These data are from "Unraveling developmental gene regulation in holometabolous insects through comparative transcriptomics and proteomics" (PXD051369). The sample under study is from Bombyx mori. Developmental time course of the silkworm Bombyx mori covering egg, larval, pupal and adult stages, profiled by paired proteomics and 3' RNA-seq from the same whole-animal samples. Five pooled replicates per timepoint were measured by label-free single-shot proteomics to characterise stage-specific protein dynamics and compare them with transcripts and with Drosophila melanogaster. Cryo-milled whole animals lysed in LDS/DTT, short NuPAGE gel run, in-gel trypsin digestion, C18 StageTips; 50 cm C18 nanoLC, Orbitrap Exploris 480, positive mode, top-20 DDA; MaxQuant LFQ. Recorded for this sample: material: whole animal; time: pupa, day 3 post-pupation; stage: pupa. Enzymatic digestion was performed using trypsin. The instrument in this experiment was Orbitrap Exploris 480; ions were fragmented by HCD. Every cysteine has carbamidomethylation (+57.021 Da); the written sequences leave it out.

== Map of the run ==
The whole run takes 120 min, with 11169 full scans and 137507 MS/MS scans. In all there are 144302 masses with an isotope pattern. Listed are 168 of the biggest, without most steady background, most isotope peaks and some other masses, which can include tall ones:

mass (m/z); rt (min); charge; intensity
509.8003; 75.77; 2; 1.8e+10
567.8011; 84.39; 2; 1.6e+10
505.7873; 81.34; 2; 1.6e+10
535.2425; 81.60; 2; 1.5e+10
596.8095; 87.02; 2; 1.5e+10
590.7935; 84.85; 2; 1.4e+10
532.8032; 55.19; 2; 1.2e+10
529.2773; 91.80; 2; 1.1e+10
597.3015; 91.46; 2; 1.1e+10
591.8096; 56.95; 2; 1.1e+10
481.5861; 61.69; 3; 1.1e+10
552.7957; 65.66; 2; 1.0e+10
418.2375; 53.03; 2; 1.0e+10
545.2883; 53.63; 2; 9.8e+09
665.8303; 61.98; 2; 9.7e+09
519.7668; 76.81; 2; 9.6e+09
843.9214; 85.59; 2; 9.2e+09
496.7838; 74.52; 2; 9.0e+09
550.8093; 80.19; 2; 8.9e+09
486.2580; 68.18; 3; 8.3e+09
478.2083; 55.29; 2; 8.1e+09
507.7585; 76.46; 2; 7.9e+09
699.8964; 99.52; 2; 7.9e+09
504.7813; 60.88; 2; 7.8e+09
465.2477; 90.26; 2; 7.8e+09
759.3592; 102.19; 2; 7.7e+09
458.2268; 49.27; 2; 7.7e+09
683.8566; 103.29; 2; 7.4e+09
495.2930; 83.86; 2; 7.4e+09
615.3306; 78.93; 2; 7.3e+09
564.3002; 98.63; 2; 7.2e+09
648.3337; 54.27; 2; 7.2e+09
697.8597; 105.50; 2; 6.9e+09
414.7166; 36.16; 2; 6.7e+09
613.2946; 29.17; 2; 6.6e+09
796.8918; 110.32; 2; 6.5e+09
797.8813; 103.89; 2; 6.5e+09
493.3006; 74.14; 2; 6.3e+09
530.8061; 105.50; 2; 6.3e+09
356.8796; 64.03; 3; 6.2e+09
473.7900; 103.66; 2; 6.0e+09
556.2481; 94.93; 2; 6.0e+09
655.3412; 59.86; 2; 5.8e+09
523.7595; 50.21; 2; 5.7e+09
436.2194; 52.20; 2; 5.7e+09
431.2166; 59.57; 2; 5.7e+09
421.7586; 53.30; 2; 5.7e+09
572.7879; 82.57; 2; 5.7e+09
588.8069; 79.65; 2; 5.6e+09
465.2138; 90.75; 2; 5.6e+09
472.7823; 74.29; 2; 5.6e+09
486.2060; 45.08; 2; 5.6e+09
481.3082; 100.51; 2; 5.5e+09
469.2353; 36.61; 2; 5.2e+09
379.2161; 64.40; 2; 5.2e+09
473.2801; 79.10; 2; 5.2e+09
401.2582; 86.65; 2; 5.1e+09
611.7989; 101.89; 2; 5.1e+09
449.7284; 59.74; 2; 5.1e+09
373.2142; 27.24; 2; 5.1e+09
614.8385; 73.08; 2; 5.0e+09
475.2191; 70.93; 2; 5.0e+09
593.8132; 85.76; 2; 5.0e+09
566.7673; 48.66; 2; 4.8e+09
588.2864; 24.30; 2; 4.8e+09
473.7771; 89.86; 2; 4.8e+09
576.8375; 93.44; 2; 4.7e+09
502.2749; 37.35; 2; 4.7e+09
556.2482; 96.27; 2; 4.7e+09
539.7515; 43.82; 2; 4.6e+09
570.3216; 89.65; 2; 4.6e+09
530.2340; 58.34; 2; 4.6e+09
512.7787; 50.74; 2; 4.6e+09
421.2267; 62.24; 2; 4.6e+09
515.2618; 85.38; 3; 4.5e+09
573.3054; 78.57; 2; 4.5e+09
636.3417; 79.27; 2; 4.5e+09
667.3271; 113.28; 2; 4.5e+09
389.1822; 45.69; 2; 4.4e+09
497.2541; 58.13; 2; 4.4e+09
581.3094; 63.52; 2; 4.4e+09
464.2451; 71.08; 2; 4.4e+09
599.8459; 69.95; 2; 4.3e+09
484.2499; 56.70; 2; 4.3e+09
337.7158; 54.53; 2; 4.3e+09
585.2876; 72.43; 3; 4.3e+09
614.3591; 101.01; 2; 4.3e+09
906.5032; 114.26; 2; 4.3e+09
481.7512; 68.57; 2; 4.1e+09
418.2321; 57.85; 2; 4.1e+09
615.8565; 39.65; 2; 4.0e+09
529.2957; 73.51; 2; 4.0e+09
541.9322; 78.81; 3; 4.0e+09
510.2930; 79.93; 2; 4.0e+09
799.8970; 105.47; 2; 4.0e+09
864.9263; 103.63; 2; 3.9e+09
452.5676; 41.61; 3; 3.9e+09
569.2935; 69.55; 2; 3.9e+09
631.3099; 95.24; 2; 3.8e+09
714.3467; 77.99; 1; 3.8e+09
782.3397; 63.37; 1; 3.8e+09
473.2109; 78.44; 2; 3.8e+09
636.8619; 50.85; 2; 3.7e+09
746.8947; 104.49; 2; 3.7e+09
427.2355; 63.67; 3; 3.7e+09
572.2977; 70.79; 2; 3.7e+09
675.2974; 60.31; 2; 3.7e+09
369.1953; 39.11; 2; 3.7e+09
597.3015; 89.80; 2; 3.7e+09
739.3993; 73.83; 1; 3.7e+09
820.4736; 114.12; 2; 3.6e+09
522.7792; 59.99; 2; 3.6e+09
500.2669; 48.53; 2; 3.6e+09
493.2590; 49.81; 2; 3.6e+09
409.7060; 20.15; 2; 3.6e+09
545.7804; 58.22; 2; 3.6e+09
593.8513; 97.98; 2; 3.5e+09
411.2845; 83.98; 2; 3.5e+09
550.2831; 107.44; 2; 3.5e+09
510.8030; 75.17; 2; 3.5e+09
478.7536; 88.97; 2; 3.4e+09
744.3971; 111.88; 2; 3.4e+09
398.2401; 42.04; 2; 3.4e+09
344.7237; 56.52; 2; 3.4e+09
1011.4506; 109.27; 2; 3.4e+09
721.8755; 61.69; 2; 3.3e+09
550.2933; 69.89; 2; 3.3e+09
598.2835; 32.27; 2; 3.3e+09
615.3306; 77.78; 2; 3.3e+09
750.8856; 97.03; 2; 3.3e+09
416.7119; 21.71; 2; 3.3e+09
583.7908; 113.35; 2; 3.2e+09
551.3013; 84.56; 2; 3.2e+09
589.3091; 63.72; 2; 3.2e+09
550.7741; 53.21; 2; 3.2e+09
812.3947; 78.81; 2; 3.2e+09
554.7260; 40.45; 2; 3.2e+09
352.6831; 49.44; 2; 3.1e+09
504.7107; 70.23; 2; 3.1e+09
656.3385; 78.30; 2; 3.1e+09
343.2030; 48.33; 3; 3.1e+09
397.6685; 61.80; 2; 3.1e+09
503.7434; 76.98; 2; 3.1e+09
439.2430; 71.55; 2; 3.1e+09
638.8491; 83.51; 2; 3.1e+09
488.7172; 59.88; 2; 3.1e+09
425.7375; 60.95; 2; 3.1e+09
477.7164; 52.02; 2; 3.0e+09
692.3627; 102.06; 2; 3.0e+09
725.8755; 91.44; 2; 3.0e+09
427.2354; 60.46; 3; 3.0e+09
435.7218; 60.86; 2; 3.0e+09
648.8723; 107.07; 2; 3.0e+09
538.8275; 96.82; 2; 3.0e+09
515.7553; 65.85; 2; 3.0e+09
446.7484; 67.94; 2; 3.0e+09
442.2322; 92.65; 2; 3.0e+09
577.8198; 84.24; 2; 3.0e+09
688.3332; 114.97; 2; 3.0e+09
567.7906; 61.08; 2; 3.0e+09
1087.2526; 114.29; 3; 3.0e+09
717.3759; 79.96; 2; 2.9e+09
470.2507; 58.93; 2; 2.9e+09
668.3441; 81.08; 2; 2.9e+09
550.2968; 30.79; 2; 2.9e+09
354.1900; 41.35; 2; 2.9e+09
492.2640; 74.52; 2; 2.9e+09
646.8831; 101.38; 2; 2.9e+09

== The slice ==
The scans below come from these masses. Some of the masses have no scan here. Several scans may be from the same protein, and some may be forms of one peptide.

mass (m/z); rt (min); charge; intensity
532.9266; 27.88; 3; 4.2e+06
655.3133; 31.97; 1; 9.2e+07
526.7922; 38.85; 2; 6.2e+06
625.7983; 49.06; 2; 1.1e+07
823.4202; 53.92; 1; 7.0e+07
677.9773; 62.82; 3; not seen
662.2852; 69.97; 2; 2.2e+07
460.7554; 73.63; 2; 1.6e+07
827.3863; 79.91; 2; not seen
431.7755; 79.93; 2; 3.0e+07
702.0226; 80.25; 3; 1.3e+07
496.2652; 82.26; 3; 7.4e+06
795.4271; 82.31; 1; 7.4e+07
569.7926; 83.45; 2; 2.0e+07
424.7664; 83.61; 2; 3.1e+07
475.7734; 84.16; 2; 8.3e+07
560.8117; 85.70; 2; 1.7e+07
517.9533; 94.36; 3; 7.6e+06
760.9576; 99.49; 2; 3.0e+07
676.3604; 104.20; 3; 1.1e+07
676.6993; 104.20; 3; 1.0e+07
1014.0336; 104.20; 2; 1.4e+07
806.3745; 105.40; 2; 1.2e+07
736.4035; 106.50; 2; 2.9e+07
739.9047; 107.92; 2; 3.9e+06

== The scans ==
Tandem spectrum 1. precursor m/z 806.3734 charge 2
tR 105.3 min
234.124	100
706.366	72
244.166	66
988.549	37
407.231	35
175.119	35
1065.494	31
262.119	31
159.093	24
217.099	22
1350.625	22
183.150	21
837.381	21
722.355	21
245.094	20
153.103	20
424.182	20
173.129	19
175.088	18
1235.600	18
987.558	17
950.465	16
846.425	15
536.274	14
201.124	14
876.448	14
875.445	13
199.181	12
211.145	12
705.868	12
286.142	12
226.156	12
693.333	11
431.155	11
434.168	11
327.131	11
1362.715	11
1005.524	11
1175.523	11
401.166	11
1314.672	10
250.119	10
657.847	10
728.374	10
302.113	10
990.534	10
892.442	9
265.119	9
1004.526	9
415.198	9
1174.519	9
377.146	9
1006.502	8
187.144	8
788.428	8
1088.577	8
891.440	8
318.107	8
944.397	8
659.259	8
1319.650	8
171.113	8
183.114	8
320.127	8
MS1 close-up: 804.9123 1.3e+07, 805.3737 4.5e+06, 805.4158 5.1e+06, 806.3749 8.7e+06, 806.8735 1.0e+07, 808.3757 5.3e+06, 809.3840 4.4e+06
Top hit: NFDGLDIDWEYPK
Conf.: 99%
Source protein: Chitinase (A0A8R2M1Y3)
Assigned peaks:
W immonium: 159.093
y2-H2O: 226.156
a2: 234.124
y2: 244.166
b2-NH3: 245.094
b2: 262.119
internal-DGL: 286.142
internal-FDG: 320.127
b3: 377.146
internal-DGLD: 401.166
y3: 407.231
internal-IDW: 415.198
internal-DWE: 431.155
b4: 434.168
y4: 536.274
y5: 722.355
y6: 837.381
y7: 950.465
y8: 1065.494
y10: 1235.600
y11: 1350.625

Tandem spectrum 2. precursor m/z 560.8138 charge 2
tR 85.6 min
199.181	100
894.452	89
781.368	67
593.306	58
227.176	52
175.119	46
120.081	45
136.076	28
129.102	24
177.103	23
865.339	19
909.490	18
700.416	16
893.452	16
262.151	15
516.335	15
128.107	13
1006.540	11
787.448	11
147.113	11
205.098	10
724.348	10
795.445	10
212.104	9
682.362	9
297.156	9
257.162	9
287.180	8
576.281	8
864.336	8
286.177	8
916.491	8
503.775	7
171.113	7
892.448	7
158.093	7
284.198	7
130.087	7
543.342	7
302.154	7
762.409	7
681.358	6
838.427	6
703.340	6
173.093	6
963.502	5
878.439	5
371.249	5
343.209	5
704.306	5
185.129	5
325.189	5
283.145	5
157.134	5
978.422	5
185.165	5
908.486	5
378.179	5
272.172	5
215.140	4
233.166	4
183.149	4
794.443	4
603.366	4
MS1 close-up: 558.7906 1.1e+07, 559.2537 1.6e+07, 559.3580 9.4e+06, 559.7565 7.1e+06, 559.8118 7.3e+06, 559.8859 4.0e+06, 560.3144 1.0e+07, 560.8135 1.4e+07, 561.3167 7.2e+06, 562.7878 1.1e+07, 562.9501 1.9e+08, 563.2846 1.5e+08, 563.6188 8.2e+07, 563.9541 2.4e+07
Top hit: LIIGMPTYGR
Conf.: 99%
Source protein: Chitinase (A0A8R2M1Y3)
Assigned peaks:
Y immonium: 136.076
y1-NH3: 158.093
internal-IG: 171.113
y1: 175.119
a2: 199.181
b2: 227.176
internal-IIG: 284.198
y5(2+): 297.156
internal-IGM: 302.154
y3-NH3: 378.179
y5-NH3: 576.281
y5: 593.306
y6: 724.348
y7: 781.368
y8: 894.452

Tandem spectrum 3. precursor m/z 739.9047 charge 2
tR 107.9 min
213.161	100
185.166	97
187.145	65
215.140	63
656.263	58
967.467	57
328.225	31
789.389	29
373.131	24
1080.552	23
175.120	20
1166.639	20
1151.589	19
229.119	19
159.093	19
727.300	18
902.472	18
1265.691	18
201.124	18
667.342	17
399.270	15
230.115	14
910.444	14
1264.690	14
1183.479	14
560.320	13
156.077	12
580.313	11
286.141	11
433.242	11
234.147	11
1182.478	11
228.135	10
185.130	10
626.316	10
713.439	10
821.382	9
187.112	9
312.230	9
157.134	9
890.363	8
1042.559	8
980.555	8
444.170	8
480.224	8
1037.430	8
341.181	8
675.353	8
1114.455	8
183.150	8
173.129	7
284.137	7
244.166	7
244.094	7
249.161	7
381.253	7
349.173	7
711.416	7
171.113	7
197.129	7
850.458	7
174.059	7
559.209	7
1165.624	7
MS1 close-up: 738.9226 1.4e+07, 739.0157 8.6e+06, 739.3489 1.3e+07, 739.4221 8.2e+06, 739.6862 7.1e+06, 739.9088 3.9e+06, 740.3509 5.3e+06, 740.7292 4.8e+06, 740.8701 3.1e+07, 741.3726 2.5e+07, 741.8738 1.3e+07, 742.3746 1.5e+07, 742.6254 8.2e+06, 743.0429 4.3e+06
Top hit: TLLAIGGWSFGTQK
Conf.: 99%
Source protein: Chitinase (A0A8R2M1Y3)
Assigned peaks:
W immonium: 159.093
a2: 187.145
b2-H2O: 197.129
b2: 215.140
internal-IGG: 228.135
b3: 328.225
b4-H2O: 381.253
y4: 433.242
y5: 580.313
y6: 667.342
y8: 910.444
y9: 967.467
y10: 1080.552
y11: 1151.589

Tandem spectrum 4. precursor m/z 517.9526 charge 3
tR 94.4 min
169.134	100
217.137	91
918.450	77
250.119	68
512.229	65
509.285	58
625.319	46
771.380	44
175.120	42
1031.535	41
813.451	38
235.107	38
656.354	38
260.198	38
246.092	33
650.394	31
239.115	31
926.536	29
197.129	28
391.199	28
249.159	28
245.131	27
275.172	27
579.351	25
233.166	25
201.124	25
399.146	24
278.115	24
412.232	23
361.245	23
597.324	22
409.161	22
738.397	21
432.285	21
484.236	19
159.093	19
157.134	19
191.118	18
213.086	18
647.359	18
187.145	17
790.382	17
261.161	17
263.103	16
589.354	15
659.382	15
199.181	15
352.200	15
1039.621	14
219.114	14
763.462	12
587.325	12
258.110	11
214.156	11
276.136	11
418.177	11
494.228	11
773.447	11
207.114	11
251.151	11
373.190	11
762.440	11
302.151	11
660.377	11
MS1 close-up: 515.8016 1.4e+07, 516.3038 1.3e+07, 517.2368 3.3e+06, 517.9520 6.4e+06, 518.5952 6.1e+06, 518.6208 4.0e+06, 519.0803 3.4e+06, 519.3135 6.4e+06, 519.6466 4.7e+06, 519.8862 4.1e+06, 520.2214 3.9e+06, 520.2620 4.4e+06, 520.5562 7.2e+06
Top hit: LCTHIIYAFATLK with an M+1 precursor
Conf.: 99%
Source protein: Chitinase (A0A8R2M1Y3)
Assigned peaks:
y2: 260.198
internal-THI: 352.200
y3: 361.245
internal-AFAT: 391.199
internal-CTH: 399.146
y4: 432.285
a4: 484.236
b4: 512.229
y5: 579.351
b5: 625.319
y6: 650.394
b6: 738.397
y7: 813.451
y8: 926.536
y9: 1039.621

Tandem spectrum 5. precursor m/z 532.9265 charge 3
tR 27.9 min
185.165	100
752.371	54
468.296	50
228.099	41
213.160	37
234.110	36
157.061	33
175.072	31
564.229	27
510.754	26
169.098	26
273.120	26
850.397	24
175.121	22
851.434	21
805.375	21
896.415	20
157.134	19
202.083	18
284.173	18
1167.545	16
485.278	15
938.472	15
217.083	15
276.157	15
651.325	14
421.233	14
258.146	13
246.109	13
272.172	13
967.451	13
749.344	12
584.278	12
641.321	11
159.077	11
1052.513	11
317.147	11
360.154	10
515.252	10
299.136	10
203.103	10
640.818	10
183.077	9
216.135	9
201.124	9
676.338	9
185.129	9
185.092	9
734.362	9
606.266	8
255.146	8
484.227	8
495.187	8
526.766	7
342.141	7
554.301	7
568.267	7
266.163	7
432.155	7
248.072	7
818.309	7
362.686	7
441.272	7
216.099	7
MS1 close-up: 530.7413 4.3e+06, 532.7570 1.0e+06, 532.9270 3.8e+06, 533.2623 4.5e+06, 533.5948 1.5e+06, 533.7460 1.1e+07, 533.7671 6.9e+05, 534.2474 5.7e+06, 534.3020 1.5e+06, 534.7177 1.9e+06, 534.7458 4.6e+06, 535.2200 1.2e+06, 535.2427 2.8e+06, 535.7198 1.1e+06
Top hit: SSAALDNSVTTEHHK
Conf.: 99%
Source protein: Chitinase (A0A8R2M1Y3)
Assigned peaks:
b2-H2O: 157.061
b2: 175.072
b3-H2O: 228.099
b3: 246.109
y2-H2O: 266.163
y2: 284.173
b4-H2O: 299.136
b4: 317.147
y3: 421.233
y9(2+): 526.766
y10(2+): 584.278
y11(2+): 640.818
y11(2+) 13C: 641.321
y5: 651.325
y12(2+): 676.338
y6-H2O: 734.362
y6: 752.371
y7: 851.434
y8: 938.472
y9: 1052.513
y10: 1167.545

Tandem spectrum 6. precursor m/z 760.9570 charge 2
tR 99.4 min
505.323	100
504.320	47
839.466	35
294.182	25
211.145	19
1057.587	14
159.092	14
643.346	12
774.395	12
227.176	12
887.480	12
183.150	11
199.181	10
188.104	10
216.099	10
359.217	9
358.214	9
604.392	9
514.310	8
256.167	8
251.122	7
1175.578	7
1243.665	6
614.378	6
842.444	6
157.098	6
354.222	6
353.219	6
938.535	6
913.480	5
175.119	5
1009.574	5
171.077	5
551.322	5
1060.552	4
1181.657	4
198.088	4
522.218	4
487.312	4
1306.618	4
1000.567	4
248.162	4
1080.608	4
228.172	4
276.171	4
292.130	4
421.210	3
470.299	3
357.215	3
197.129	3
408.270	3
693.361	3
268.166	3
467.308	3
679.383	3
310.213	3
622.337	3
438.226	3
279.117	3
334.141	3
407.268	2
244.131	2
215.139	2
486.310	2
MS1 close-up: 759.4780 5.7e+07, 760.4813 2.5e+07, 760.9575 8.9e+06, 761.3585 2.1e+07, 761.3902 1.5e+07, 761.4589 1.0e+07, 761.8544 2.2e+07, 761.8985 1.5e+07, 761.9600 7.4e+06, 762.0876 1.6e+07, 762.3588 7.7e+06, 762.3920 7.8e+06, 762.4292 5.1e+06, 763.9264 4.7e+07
Top hit: LLLTAAVPVGPDNIK
Conf.: 99%
Source protein: Chitinase (A0A8R2M1Y3)
Assigned peaks:
a2: 199.181
b2: 227.176
y3-NH3: 357.215
y6: 643.346
y8: 839.466
y9: 938.535
y10: 1009.574
y11: 1080.608
y12: 1181.657
Looks chimeric with: MFWGLIMEPNKR (2+, m/z 761.39): y1 175.119, b2 279.117, y4 514.310, b4 522.218, y6 774.395, y7 887.480, y8 1000.567, y9 1057.587, y10 1243.665

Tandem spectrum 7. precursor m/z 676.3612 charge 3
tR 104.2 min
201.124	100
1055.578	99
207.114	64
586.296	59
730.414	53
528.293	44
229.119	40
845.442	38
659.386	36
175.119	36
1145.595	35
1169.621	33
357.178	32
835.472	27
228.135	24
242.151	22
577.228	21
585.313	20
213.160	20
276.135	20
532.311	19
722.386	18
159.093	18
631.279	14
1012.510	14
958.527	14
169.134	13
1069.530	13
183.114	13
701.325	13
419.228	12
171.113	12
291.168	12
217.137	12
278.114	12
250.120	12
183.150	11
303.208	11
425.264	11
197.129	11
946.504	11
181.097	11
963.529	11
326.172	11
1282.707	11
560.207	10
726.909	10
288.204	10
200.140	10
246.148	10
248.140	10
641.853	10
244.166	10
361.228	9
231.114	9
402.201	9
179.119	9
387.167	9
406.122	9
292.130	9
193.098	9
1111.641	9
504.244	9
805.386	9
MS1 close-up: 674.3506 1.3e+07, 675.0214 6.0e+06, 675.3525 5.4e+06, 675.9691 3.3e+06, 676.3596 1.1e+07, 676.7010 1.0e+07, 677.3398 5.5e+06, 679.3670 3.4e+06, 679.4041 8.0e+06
Top hit: DLQFAGLLNPLDAPHHLR
Conf.: 90%
Source protein: Uncharacterized protein (101741225, A0A8R2AK87)
Assigned peaks:
internal-GL: 171.113
y1: 175.119
internal-LN-CO: 200.140
a2: 201.124
internal-LN: 228.135
b2: 229.119
internal-LQ: 242.151
internal-QF-CO: 248.140
internal-QF: 276.135
y2: 288.204
internal-PLD: 326.172
b3: 357.178
y3: 425.264
b4: 504.244
y9(2+): 528.293
y10(2+): 585.313
y11(2+): 641.853
y13(2+): 726.909
y6: 730.414
y7: 845.442
y8: 958.527
y9: 1055.578
y10: 1169.621
y11: 1282.707

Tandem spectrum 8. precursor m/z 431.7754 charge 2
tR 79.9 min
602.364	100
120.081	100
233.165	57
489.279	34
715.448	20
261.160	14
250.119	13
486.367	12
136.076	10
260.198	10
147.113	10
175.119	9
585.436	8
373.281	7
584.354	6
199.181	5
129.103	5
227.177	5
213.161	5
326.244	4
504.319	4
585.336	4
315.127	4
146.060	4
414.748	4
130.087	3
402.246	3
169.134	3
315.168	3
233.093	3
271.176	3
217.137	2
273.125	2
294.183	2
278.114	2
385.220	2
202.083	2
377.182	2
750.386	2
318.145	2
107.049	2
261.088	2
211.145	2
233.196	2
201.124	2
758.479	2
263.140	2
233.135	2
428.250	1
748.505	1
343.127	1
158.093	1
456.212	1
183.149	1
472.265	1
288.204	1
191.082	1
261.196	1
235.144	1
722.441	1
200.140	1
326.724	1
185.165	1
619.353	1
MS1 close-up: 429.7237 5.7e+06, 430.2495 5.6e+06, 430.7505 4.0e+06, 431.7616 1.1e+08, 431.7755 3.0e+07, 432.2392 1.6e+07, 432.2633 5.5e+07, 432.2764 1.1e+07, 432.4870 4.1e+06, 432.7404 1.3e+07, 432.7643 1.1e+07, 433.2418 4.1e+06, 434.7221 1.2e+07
Top hit: NYVLLLK
Conf.: 99%
Source protein: Chitinase (A0A8R2M1Y3)
Assigned peaks:
y1-H2O: 129.103
y1-NH3: 130.087
Y immonium: 136.076
y1: 147.113
a2: 250.119
y2: 260.198
b2-NH3: 261.088
b2: 278.114
y3: 373.281
b3: 377.182
y4: 486.367
b5-H2O: 585.336
y5: 585.436
y6: 748.505

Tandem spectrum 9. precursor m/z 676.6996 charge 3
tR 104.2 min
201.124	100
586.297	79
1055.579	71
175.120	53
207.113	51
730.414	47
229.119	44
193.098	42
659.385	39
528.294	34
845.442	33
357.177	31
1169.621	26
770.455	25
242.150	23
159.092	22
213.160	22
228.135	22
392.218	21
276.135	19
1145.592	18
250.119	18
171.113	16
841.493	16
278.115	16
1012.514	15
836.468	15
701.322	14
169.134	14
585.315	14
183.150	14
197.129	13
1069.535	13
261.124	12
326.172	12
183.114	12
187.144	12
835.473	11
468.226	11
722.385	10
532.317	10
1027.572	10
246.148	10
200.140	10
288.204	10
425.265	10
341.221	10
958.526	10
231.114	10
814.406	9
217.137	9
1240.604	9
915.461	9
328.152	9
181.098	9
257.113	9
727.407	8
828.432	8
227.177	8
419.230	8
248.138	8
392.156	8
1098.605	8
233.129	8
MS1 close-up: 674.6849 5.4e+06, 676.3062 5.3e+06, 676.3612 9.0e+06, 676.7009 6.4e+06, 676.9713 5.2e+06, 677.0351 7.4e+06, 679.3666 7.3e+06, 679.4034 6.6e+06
Top hit: DLQFAGLLNPLDAPHHLR with an M+1 precursor
Conf.: 99%
Source protein: Uncharacterized protein (101741225, A0A8R2AK87)
Assigned peaks:
internal-GL: 171.113
y1: 175.120
internal-LN-CO: 200.140
a2: 201.124
internal-LL: 227.177
internal-LN: 228.135
b2: 229.119
internal-LQ: 242.150
internal-QF: 276.135
y2: 288.204
internal-PLD: 326.172
internal-LLN: 341.221
b3: 357.177
y3: 425.265
y9(2+): 528.294
y10(2+): 585.315
y6: 730.414
y7: 845.442
y8: 958.526
y9: 1055.579
y10: 1169.621

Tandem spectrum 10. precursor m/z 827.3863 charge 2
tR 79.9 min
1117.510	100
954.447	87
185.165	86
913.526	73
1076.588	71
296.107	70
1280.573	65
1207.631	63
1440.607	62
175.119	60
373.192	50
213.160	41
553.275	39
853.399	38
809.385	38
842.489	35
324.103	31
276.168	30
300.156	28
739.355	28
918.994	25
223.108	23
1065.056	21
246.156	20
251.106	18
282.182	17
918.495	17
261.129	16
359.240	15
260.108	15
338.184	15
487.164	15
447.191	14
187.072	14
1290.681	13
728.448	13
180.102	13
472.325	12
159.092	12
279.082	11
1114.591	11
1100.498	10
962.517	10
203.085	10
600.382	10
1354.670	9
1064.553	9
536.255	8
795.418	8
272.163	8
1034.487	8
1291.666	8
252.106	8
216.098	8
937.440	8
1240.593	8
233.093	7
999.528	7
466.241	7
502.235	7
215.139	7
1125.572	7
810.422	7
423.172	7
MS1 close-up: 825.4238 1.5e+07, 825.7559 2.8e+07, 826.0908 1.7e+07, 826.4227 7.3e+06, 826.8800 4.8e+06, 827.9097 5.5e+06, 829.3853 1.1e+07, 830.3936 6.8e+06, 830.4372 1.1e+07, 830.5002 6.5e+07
Top hit: IVCYYTNWSQYR with an M+1 precursor
Conf.: 99%
Source protein: Chitinase (A0A8R2M1Y3)
Assigned peaks:
W immonium: 159.092
y1: 175.119
a2: 185.165
b2: 213.160
internal-TN: 216.098
internal-VC: 260.108
internal-CY-CO: 296.107
internal-CY: 324.103
y2: 338.184
b3: 373.192
internal-VCY: 423.172
y3: 466.241
internal-CYY: 487.164
b4: 536.255
y4: 553.275
y5: 739.355
y6: 853.399
y7: 954.447
b8: 1100.498
y8: 1117.510
y9: 1280.573
y10: 1440.607

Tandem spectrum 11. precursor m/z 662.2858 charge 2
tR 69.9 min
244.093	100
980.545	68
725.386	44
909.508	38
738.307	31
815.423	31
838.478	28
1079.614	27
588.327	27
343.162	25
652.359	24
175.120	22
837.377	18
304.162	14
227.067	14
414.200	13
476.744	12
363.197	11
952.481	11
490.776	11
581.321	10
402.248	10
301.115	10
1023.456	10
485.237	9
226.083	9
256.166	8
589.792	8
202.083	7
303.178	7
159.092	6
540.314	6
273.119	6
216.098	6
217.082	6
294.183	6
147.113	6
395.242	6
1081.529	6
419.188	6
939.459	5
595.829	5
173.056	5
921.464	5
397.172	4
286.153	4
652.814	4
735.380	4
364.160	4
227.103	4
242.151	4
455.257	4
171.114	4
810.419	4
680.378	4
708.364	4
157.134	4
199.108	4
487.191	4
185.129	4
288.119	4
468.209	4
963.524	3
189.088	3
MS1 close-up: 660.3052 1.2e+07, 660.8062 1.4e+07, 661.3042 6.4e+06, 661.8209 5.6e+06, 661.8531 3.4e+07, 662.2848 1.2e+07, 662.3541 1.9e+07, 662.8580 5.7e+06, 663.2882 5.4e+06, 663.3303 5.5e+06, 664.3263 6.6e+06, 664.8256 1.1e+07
Top hit: GDQWVGFDDER
Conf.: 99%
Source protein: Chitinase (A0A8R2M1Y3)
Assigned peaks:
W immonium: 159.092
b2: 173.056
y1: 175.120
a3: 273.119
y2-H2O: 286.153
b3: 301.115
y2: 304.162
y3: 419.188
b4: 487.191
y6: 738.307
y7: 837.377
y8: 1023.456

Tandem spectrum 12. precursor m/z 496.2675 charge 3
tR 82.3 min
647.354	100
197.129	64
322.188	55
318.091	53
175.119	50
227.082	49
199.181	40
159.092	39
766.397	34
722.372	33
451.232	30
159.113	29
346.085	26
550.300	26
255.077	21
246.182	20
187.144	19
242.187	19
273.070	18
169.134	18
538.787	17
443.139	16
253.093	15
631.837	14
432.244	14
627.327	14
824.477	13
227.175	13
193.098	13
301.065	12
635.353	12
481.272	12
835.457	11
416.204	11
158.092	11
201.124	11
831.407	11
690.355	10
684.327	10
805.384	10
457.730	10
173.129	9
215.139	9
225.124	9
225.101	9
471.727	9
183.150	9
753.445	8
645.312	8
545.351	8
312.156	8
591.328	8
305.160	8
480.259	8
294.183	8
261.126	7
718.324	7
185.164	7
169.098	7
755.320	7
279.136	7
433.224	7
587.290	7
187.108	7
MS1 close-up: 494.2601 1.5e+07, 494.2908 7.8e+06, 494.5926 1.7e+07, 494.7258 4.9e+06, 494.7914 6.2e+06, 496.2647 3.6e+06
Top hit: (pyro)-QLSVDHAAHLWVK
Conf.: 99%
Source protein: Chitinase (A0A8R2M1Y3)
Assigned peaks:
W immonium: 159.092
a2: 197.129
b2: 225.124
y2: 246.182
b3: 312.156
b9(2+): 471.727
y8(2+): 481.272
y9(2+): 538.787
y4: 545.351
y11(2+): 631.837
y6: 753.445
b8: 805.384
y7: 824.477

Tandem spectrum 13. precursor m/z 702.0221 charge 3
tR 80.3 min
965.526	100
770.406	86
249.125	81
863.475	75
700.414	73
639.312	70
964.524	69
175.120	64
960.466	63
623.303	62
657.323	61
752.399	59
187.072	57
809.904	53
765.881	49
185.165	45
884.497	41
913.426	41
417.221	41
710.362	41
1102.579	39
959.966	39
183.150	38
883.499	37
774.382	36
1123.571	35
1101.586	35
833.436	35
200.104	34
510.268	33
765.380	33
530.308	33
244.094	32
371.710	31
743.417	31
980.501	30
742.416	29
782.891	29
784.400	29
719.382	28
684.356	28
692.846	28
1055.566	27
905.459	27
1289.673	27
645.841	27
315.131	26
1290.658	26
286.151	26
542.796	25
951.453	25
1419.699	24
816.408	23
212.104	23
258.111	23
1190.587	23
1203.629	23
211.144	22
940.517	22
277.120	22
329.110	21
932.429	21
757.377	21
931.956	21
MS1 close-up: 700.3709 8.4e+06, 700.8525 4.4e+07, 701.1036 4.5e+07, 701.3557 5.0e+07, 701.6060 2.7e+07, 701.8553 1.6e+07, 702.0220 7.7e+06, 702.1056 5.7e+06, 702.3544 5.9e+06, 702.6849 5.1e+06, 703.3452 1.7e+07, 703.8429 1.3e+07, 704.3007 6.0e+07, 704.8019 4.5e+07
Top hit: QVGHNSPLFPLESATSYQK with an M+1 precursor
Conf.: 45%
Source protein: Chitinase (A0A8R2M1Y3), if the peptide is right
Assigned peaks:
b8(2+): 417.221
b6: 623.303
y14(2+): 784.400
b8-NH3: 816.408
b8: 833.436
y8: 913.426
b9: 980.501
y10: 1123.571

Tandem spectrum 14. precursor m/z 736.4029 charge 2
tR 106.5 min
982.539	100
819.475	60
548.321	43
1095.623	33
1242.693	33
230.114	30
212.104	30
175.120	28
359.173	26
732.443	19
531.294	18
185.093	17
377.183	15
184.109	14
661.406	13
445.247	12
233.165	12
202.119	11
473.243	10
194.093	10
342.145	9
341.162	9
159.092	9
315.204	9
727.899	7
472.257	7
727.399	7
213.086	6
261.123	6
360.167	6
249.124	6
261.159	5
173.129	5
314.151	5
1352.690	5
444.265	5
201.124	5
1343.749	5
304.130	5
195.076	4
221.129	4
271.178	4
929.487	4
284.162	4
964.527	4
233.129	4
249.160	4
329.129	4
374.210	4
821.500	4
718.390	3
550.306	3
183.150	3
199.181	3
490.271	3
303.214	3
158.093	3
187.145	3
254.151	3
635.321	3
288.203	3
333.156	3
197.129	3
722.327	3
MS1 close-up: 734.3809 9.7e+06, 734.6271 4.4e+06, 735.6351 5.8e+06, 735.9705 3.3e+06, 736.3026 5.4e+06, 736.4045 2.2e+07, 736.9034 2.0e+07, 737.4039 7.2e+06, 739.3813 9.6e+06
Top hit: QTFIYSAIPYLR
Conf.: 99%
Source protein: Chitinase (A0A8R2M1Y3)
Assigned peaks:
y1-NH3: 158.093
y1: 175.120
a2: 202.119
b2-H2O: 212.104
b2-NH3: 213.086
internal-TF-CO: 221.129
b2: 230.114
internal-PY-CO: 233.129
internal-FI-CO: 233.165
internal-TF: 249.124
internal-PY: 261.123
internal-FI: 261.159
y2-NH3: 271.178
y2: 288.203
b3-H2O: 359.173
internal-IPY: 374.210
b3: 377.183
internal-AIPY: 445.247
b4-H2O: 472.257
b4-NH3: 473.243
b4: 490.271
y4-NH3: 531.294
y4: 548.321
b5-H2O: 635.321
y5: 661.406
p-H2O(2+): 727.399
p-H2O(2+) 13C: 727.899
y6: 732.443
y7: 819.475
y8-H2O: 964.527
y8: 982.539
y9: 1095.623
y10: 1242.693
y11: 1343.749

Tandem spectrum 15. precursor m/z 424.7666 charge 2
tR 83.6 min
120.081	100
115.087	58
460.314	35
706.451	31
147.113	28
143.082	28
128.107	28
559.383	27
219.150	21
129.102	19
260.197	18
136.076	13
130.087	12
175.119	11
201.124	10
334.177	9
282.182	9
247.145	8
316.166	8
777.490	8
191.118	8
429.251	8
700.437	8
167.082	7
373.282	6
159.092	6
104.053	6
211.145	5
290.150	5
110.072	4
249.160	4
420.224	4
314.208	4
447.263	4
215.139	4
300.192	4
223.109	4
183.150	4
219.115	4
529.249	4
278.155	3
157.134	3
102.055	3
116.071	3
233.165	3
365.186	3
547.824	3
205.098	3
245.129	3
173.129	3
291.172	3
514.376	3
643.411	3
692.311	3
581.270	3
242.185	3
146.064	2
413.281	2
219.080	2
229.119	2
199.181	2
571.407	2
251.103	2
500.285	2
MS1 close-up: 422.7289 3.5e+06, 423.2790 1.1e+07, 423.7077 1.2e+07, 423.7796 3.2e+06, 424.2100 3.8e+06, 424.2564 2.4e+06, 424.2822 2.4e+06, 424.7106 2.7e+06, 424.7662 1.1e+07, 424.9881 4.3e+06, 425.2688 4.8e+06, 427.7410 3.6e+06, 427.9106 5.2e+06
Top hit: AAFVSLLK
Conf.: 99%
Source protein: Chitinase (A0A8R2M1Y3)
Assigned peaks:
a2: 115.087
F immonium: 120.081
y1-H2O: 129.102
y1-NH3: 130.087
b2: 143.082
y1: 147.113
internal-SL-CO: 173.129
internal-AF-CO: 191.118
internal-SL: 201.124
internal-AF: 219.115
internal-FV-CO: 219.150
y2-H2O: 242.185
internal-FV: 247.145
y2: 260.197
internal-VSL-H2O: 282.182
b3: 290.150
internal-VSL: 300.192
internal-SLL: 314.208
internal-FVS-H2O: 316.166
internal-FVS: 334.177
y3: 373.282
internal-FVSL: 447.263
y4: 460.314
y5: 559.383
y6: 706.451
y7: 777.490

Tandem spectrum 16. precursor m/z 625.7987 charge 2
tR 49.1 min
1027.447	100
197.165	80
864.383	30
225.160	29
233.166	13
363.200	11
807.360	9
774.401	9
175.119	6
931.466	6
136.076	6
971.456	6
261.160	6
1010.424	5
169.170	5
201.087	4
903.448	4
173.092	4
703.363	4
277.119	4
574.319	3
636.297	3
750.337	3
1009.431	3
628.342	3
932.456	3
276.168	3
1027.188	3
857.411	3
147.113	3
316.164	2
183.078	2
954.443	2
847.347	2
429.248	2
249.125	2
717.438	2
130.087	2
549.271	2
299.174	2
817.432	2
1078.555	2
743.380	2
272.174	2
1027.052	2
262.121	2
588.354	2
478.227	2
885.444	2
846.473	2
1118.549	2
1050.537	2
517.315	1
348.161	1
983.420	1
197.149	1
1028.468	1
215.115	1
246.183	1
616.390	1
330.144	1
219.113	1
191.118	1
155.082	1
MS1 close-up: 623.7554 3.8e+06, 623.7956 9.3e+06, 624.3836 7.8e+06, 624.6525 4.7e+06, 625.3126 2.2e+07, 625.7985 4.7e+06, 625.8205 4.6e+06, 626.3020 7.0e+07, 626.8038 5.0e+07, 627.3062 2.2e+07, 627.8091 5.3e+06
Top hit: EAFEAEAQEVK
Conf.: 90%
Source protein: Chitinase (A0A8R2M1Y3)
Assigned peaks:
y1-NH3: 130.087
y1: 147.113
a2: 173.092
b2-H2O: 183.078
b2: 201.087
y2: 246.183
b3-H2O: 330.144
b3: 348.161
y5: 574.319
y6: 703.363
y7: 774.401
y8-H2O: 885.444
y8: 903.448

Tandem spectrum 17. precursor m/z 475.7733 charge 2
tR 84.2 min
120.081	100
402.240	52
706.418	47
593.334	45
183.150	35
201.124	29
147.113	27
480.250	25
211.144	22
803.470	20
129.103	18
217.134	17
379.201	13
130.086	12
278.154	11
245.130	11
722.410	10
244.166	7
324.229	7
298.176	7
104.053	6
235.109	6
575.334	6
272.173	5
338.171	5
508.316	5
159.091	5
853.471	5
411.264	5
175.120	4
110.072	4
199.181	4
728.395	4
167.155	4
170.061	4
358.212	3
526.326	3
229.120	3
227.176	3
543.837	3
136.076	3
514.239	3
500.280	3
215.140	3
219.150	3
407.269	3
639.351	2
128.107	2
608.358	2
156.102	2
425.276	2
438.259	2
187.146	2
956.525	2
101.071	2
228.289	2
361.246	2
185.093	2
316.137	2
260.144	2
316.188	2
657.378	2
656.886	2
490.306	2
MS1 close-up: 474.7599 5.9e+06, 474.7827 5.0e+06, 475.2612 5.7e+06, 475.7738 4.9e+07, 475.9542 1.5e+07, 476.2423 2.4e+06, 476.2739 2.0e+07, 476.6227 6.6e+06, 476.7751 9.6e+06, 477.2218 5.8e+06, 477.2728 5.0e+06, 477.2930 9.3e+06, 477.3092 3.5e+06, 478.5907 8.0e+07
Top hit: FPLITTMK
Conf.: 99%
Source protein: Chitinase (A0A8R2M1Y3)
Assigned peaks:
M immonium: 104.053
F immonium: 120.081
y1-H2O: 129.103
y1-NH3: 130.086
y1: 147.113
internal-PL-CO: 183.150
internal-IT-CO: 187.146
internal-LI-CO: 199.181
internal-PL: 211.144
internal-IT: 215.140
a2: 217.134
internal-LI: 227.176
b2: 245.130
y2-H2O: 260.144
y2: 278.154
internal-ITT-H2O: 298.176
internal-ITT: 316.188
internal-PLI: 324.229
b3: 358.212
y3: 379.201
y7(2+): 402.240
internal-PLIT: 425.276
y4: 480.250
internal-PLITT: 526.326
y5: 593.334
y6: 706.418
y7: 803.470

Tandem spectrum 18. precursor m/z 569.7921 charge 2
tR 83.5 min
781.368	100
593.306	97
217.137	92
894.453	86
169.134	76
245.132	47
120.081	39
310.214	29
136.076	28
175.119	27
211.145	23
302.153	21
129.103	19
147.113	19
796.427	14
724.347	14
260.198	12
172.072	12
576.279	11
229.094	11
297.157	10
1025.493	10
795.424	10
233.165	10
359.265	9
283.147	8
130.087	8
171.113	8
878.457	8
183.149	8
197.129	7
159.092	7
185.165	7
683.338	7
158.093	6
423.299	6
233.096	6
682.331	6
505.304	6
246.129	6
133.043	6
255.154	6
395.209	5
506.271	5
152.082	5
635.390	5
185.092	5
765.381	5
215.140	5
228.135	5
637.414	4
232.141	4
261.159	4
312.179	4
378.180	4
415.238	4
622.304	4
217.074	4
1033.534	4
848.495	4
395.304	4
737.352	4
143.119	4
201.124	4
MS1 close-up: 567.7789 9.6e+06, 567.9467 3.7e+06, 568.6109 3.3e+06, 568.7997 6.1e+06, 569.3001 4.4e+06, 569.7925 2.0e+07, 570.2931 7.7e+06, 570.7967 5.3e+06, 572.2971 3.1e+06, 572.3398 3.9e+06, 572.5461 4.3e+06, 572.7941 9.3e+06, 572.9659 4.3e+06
Top hit: LMIGMPTYGR
Conf.: 99%
Source protein: Chitinase (A0A8R2M1Y3)
Assigned peaks:
Y immonium: 136.076
internal-IG-CO: 143.119
y1-NH3: 158.093
internal-IG: 171.113
y1: 175.119
a2: 217.137
y2: 232.141
b2: 245.132
y5(2+): 297.157
internal-MIG: 302.153
y3-NH3: 378.180
y3: 395.209
b4: 415.238
y5-NH3: 576.279
y5: 593.306
y6: 724.347
y7: 781.368
y8: 894.453
y9: 1025.493

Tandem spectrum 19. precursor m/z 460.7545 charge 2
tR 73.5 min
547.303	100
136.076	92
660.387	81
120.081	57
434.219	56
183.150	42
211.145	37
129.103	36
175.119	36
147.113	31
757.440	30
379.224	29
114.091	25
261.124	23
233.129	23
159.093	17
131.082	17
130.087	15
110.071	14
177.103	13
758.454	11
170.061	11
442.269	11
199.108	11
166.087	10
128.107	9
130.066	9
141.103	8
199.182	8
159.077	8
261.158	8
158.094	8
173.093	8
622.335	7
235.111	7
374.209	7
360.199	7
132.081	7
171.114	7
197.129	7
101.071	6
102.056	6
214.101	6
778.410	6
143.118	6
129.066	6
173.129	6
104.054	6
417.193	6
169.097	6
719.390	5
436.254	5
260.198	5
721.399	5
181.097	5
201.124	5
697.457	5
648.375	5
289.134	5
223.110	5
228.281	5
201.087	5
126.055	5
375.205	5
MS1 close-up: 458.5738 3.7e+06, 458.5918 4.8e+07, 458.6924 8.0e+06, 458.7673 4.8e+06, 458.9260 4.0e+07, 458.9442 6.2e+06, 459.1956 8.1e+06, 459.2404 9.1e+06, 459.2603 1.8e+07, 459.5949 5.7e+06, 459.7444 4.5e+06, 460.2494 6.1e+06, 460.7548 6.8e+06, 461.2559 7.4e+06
Top hit: YPLIGAMR
Conf.: 99%
Source protein: Chitinase (A0A8R2M1Y3)
Assigned peaks:
internal-GA-CO: 101.071
M immonium: 104.054
internal-GA: 129.066
Y immonium: 136.076
internal-IG-CO: 143.118
y1-NH3: 158.094
internal-IG: 171.114
y1: 175.119
internal-PL-CO: 183.150
internal-PL: 211.145
a2: 233.129
b2: 261.124
y2-NH3: 289.134
b3: 374.209
y7(2+): 379.224
y4-NH3: 417.193
y4: 434.219
y5: 547.303
y6: 660.387
y7: 757.440

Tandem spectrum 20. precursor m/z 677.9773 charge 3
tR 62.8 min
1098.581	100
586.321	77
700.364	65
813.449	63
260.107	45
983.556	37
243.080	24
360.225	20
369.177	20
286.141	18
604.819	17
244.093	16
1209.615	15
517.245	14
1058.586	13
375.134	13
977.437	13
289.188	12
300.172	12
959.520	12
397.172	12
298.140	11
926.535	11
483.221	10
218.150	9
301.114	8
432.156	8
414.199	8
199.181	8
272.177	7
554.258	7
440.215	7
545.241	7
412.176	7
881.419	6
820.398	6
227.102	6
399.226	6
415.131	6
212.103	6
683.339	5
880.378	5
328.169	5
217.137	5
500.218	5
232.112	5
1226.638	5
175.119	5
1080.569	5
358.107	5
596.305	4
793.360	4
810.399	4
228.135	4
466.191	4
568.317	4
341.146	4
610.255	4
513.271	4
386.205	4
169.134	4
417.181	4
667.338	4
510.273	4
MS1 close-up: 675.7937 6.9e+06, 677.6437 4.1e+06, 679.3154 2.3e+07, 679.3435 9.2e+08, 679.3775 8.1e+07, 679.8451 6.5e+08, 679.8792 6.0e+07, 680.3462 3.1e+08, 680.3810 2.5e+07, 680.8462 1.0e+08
Top hit: ETGHNAPLYAPSTDSEWR with an M+1 precursor
Conf.: 40%
Source protein: Chitinase (A0A8R2M1Y3), if the peptide is right
Assigned peaks:
y1: 175.119
y6(2+): 397.172
b9-H2O(2+): 483.221
b6: 610.255
y6: 793.360
b8: 820.398
y7: 880.378
y8: 977.437

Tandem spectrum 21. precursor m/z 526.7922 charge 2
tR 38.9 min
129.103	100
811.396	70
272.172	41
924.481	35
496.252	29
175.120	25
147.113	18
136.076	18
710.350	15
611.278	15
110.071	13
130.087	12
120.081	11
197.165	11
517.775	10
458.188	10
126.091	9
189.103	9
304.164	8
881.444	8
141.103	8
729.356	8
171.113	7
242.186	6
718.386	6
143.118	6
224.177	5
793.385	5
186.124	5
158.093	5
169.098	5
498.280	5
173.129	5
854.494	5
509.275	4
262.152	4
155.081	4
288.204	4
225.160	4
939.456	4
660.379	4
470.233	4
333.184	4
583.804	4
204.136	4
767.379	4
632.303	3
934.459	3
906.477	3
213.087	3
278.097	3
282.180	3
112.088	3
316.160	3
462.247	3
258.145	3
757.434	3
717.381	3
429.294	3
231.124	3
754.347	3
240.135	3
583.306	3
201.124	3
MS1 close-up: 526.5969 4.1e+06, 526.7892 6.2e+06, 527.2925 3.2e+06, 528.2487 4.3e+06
Top hit: KLTVDYSAR
Conf.: 99%
Source protein: Chitinase (A0A8R2M1Y3)
Assigned peaks:
R-NH3 immonium: 112.088
Y immonium: 136.076
y1-NH3: 158.093
y1: 175.120
b2-H2O: 224.177
b2-NH3: 225.160
b2: 242.186
y3-NH3: 316.160
y4: 496.252
y5: 611.278
y6: 710.350
y7-H2O: 793.385
y7: 811.396
y8-H2O: 906.477
y8: 924.481

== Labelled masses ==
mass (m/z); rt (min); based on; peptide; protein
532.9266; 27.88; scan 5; SSAALDNSVTTEHHK; Chitinase (A0A8R2M1Y3)
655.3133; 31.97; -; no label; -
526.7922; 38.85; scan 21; KLTVDYSAR; Chitinase (A0A8R2M1Y3)
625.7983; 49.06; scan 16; EAFEAEAQEVK; Chitinase (A0A8R2M1Y3)
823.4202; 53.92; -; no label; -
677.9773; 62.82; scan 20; ETGHNAPLYAPSTDSEWR with an M+1 precursor (only a guess); Chitinase (A0A8R2M1Y3), if the peptide is right
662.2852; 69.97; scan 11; GDQWVGFDDER; Chitinase (A0A8R2M1Y3)
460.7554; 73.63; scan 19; YPLIGAMR; Chitinase (A0A8R2M1Y3)
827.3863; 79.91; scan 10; IVCYYTNWSQYR with an M+1 precursor; Chitinase (A0A8R2M1Y3)
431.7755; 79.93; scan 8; NYVLLLK; Chitinase (A0A8R2M1Y3)
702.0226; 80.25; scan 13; QVGHNSPLFPLESATSYQK with an M+1 precursor (only a guess); Chitinase (A0A8R2M1Y3), if the peptide is right
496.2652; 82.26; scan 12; (pyro)-QLSVDHAAHLWVK; Chitinase (A0A8R2M1Y3)
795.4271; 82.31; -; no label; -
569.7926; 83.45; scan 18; LMIGMPTYGR; Chitinase (A0A8R2M1Y3)
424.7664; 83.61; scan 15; AAFVSLLK; Chitinase (A0A8R2M1Y3)
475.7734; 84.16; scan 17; FPLITTMK; Chitinase (A0A8R2M1Y3)
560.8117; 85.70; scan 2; LIIGMPTYGR; Chitinase (A0A8R2M1Y3)
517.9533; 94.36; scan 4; LCTHIIYAFATLK with an M+1 precursor; Chitinase (A0A8R2M1Y3)
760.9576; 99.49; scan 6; LLLTAAVPVGPDNIK; Chitinase (A0A8R2M1Y3)
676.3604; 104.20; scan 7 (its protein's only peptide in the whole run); DLQFAGLLNPLDAPHHLR; Uncharacterized protein (A0A8R2AK87) (rests on one peptide)
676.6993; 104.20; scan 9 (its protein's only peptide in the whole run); DLQFAGLLNPLDAPHHLR with an M+1 precursor; Uncharacterized protein (A0A8R2AK87) (rests on one peptide)
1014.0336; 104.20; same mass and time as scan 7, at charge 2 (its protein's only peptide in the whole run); DLQFAGLLNPLDAPHHLR; Uncharacterized protein (A0A8R2AK87) (rests on one peptide)
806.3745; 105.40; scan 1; NFDGLDIDWEYPK; Chitinase (A0A8R2M1Y3)
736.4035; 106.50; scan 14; QTFIYSAIPYLR; Chitinase (A0A8R2M1Y3)
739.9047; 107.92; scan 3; TLLAIGGWSFGTQK; Chitinase (A0A8R2M1Y3)

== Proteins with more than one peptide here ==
- Scans 1, 2, 3, 4, 5, 6, 8, 10, 11, 12, 14, 15, 16, 17, 18, 19 and 21: 17 peptides of Chitinase (A0A8R2M1Y3). These scans cover residues 103-117, 124-135, 198-211, 223-234, 237-249, 256-262, 266-276, 280-294, 342-354, 362-371, 480-487, 585-597, 684-691, 771-779, 791-800, 862-872 and 908-915 of its 1015 residues. Scans 13 and 20 may belong here too.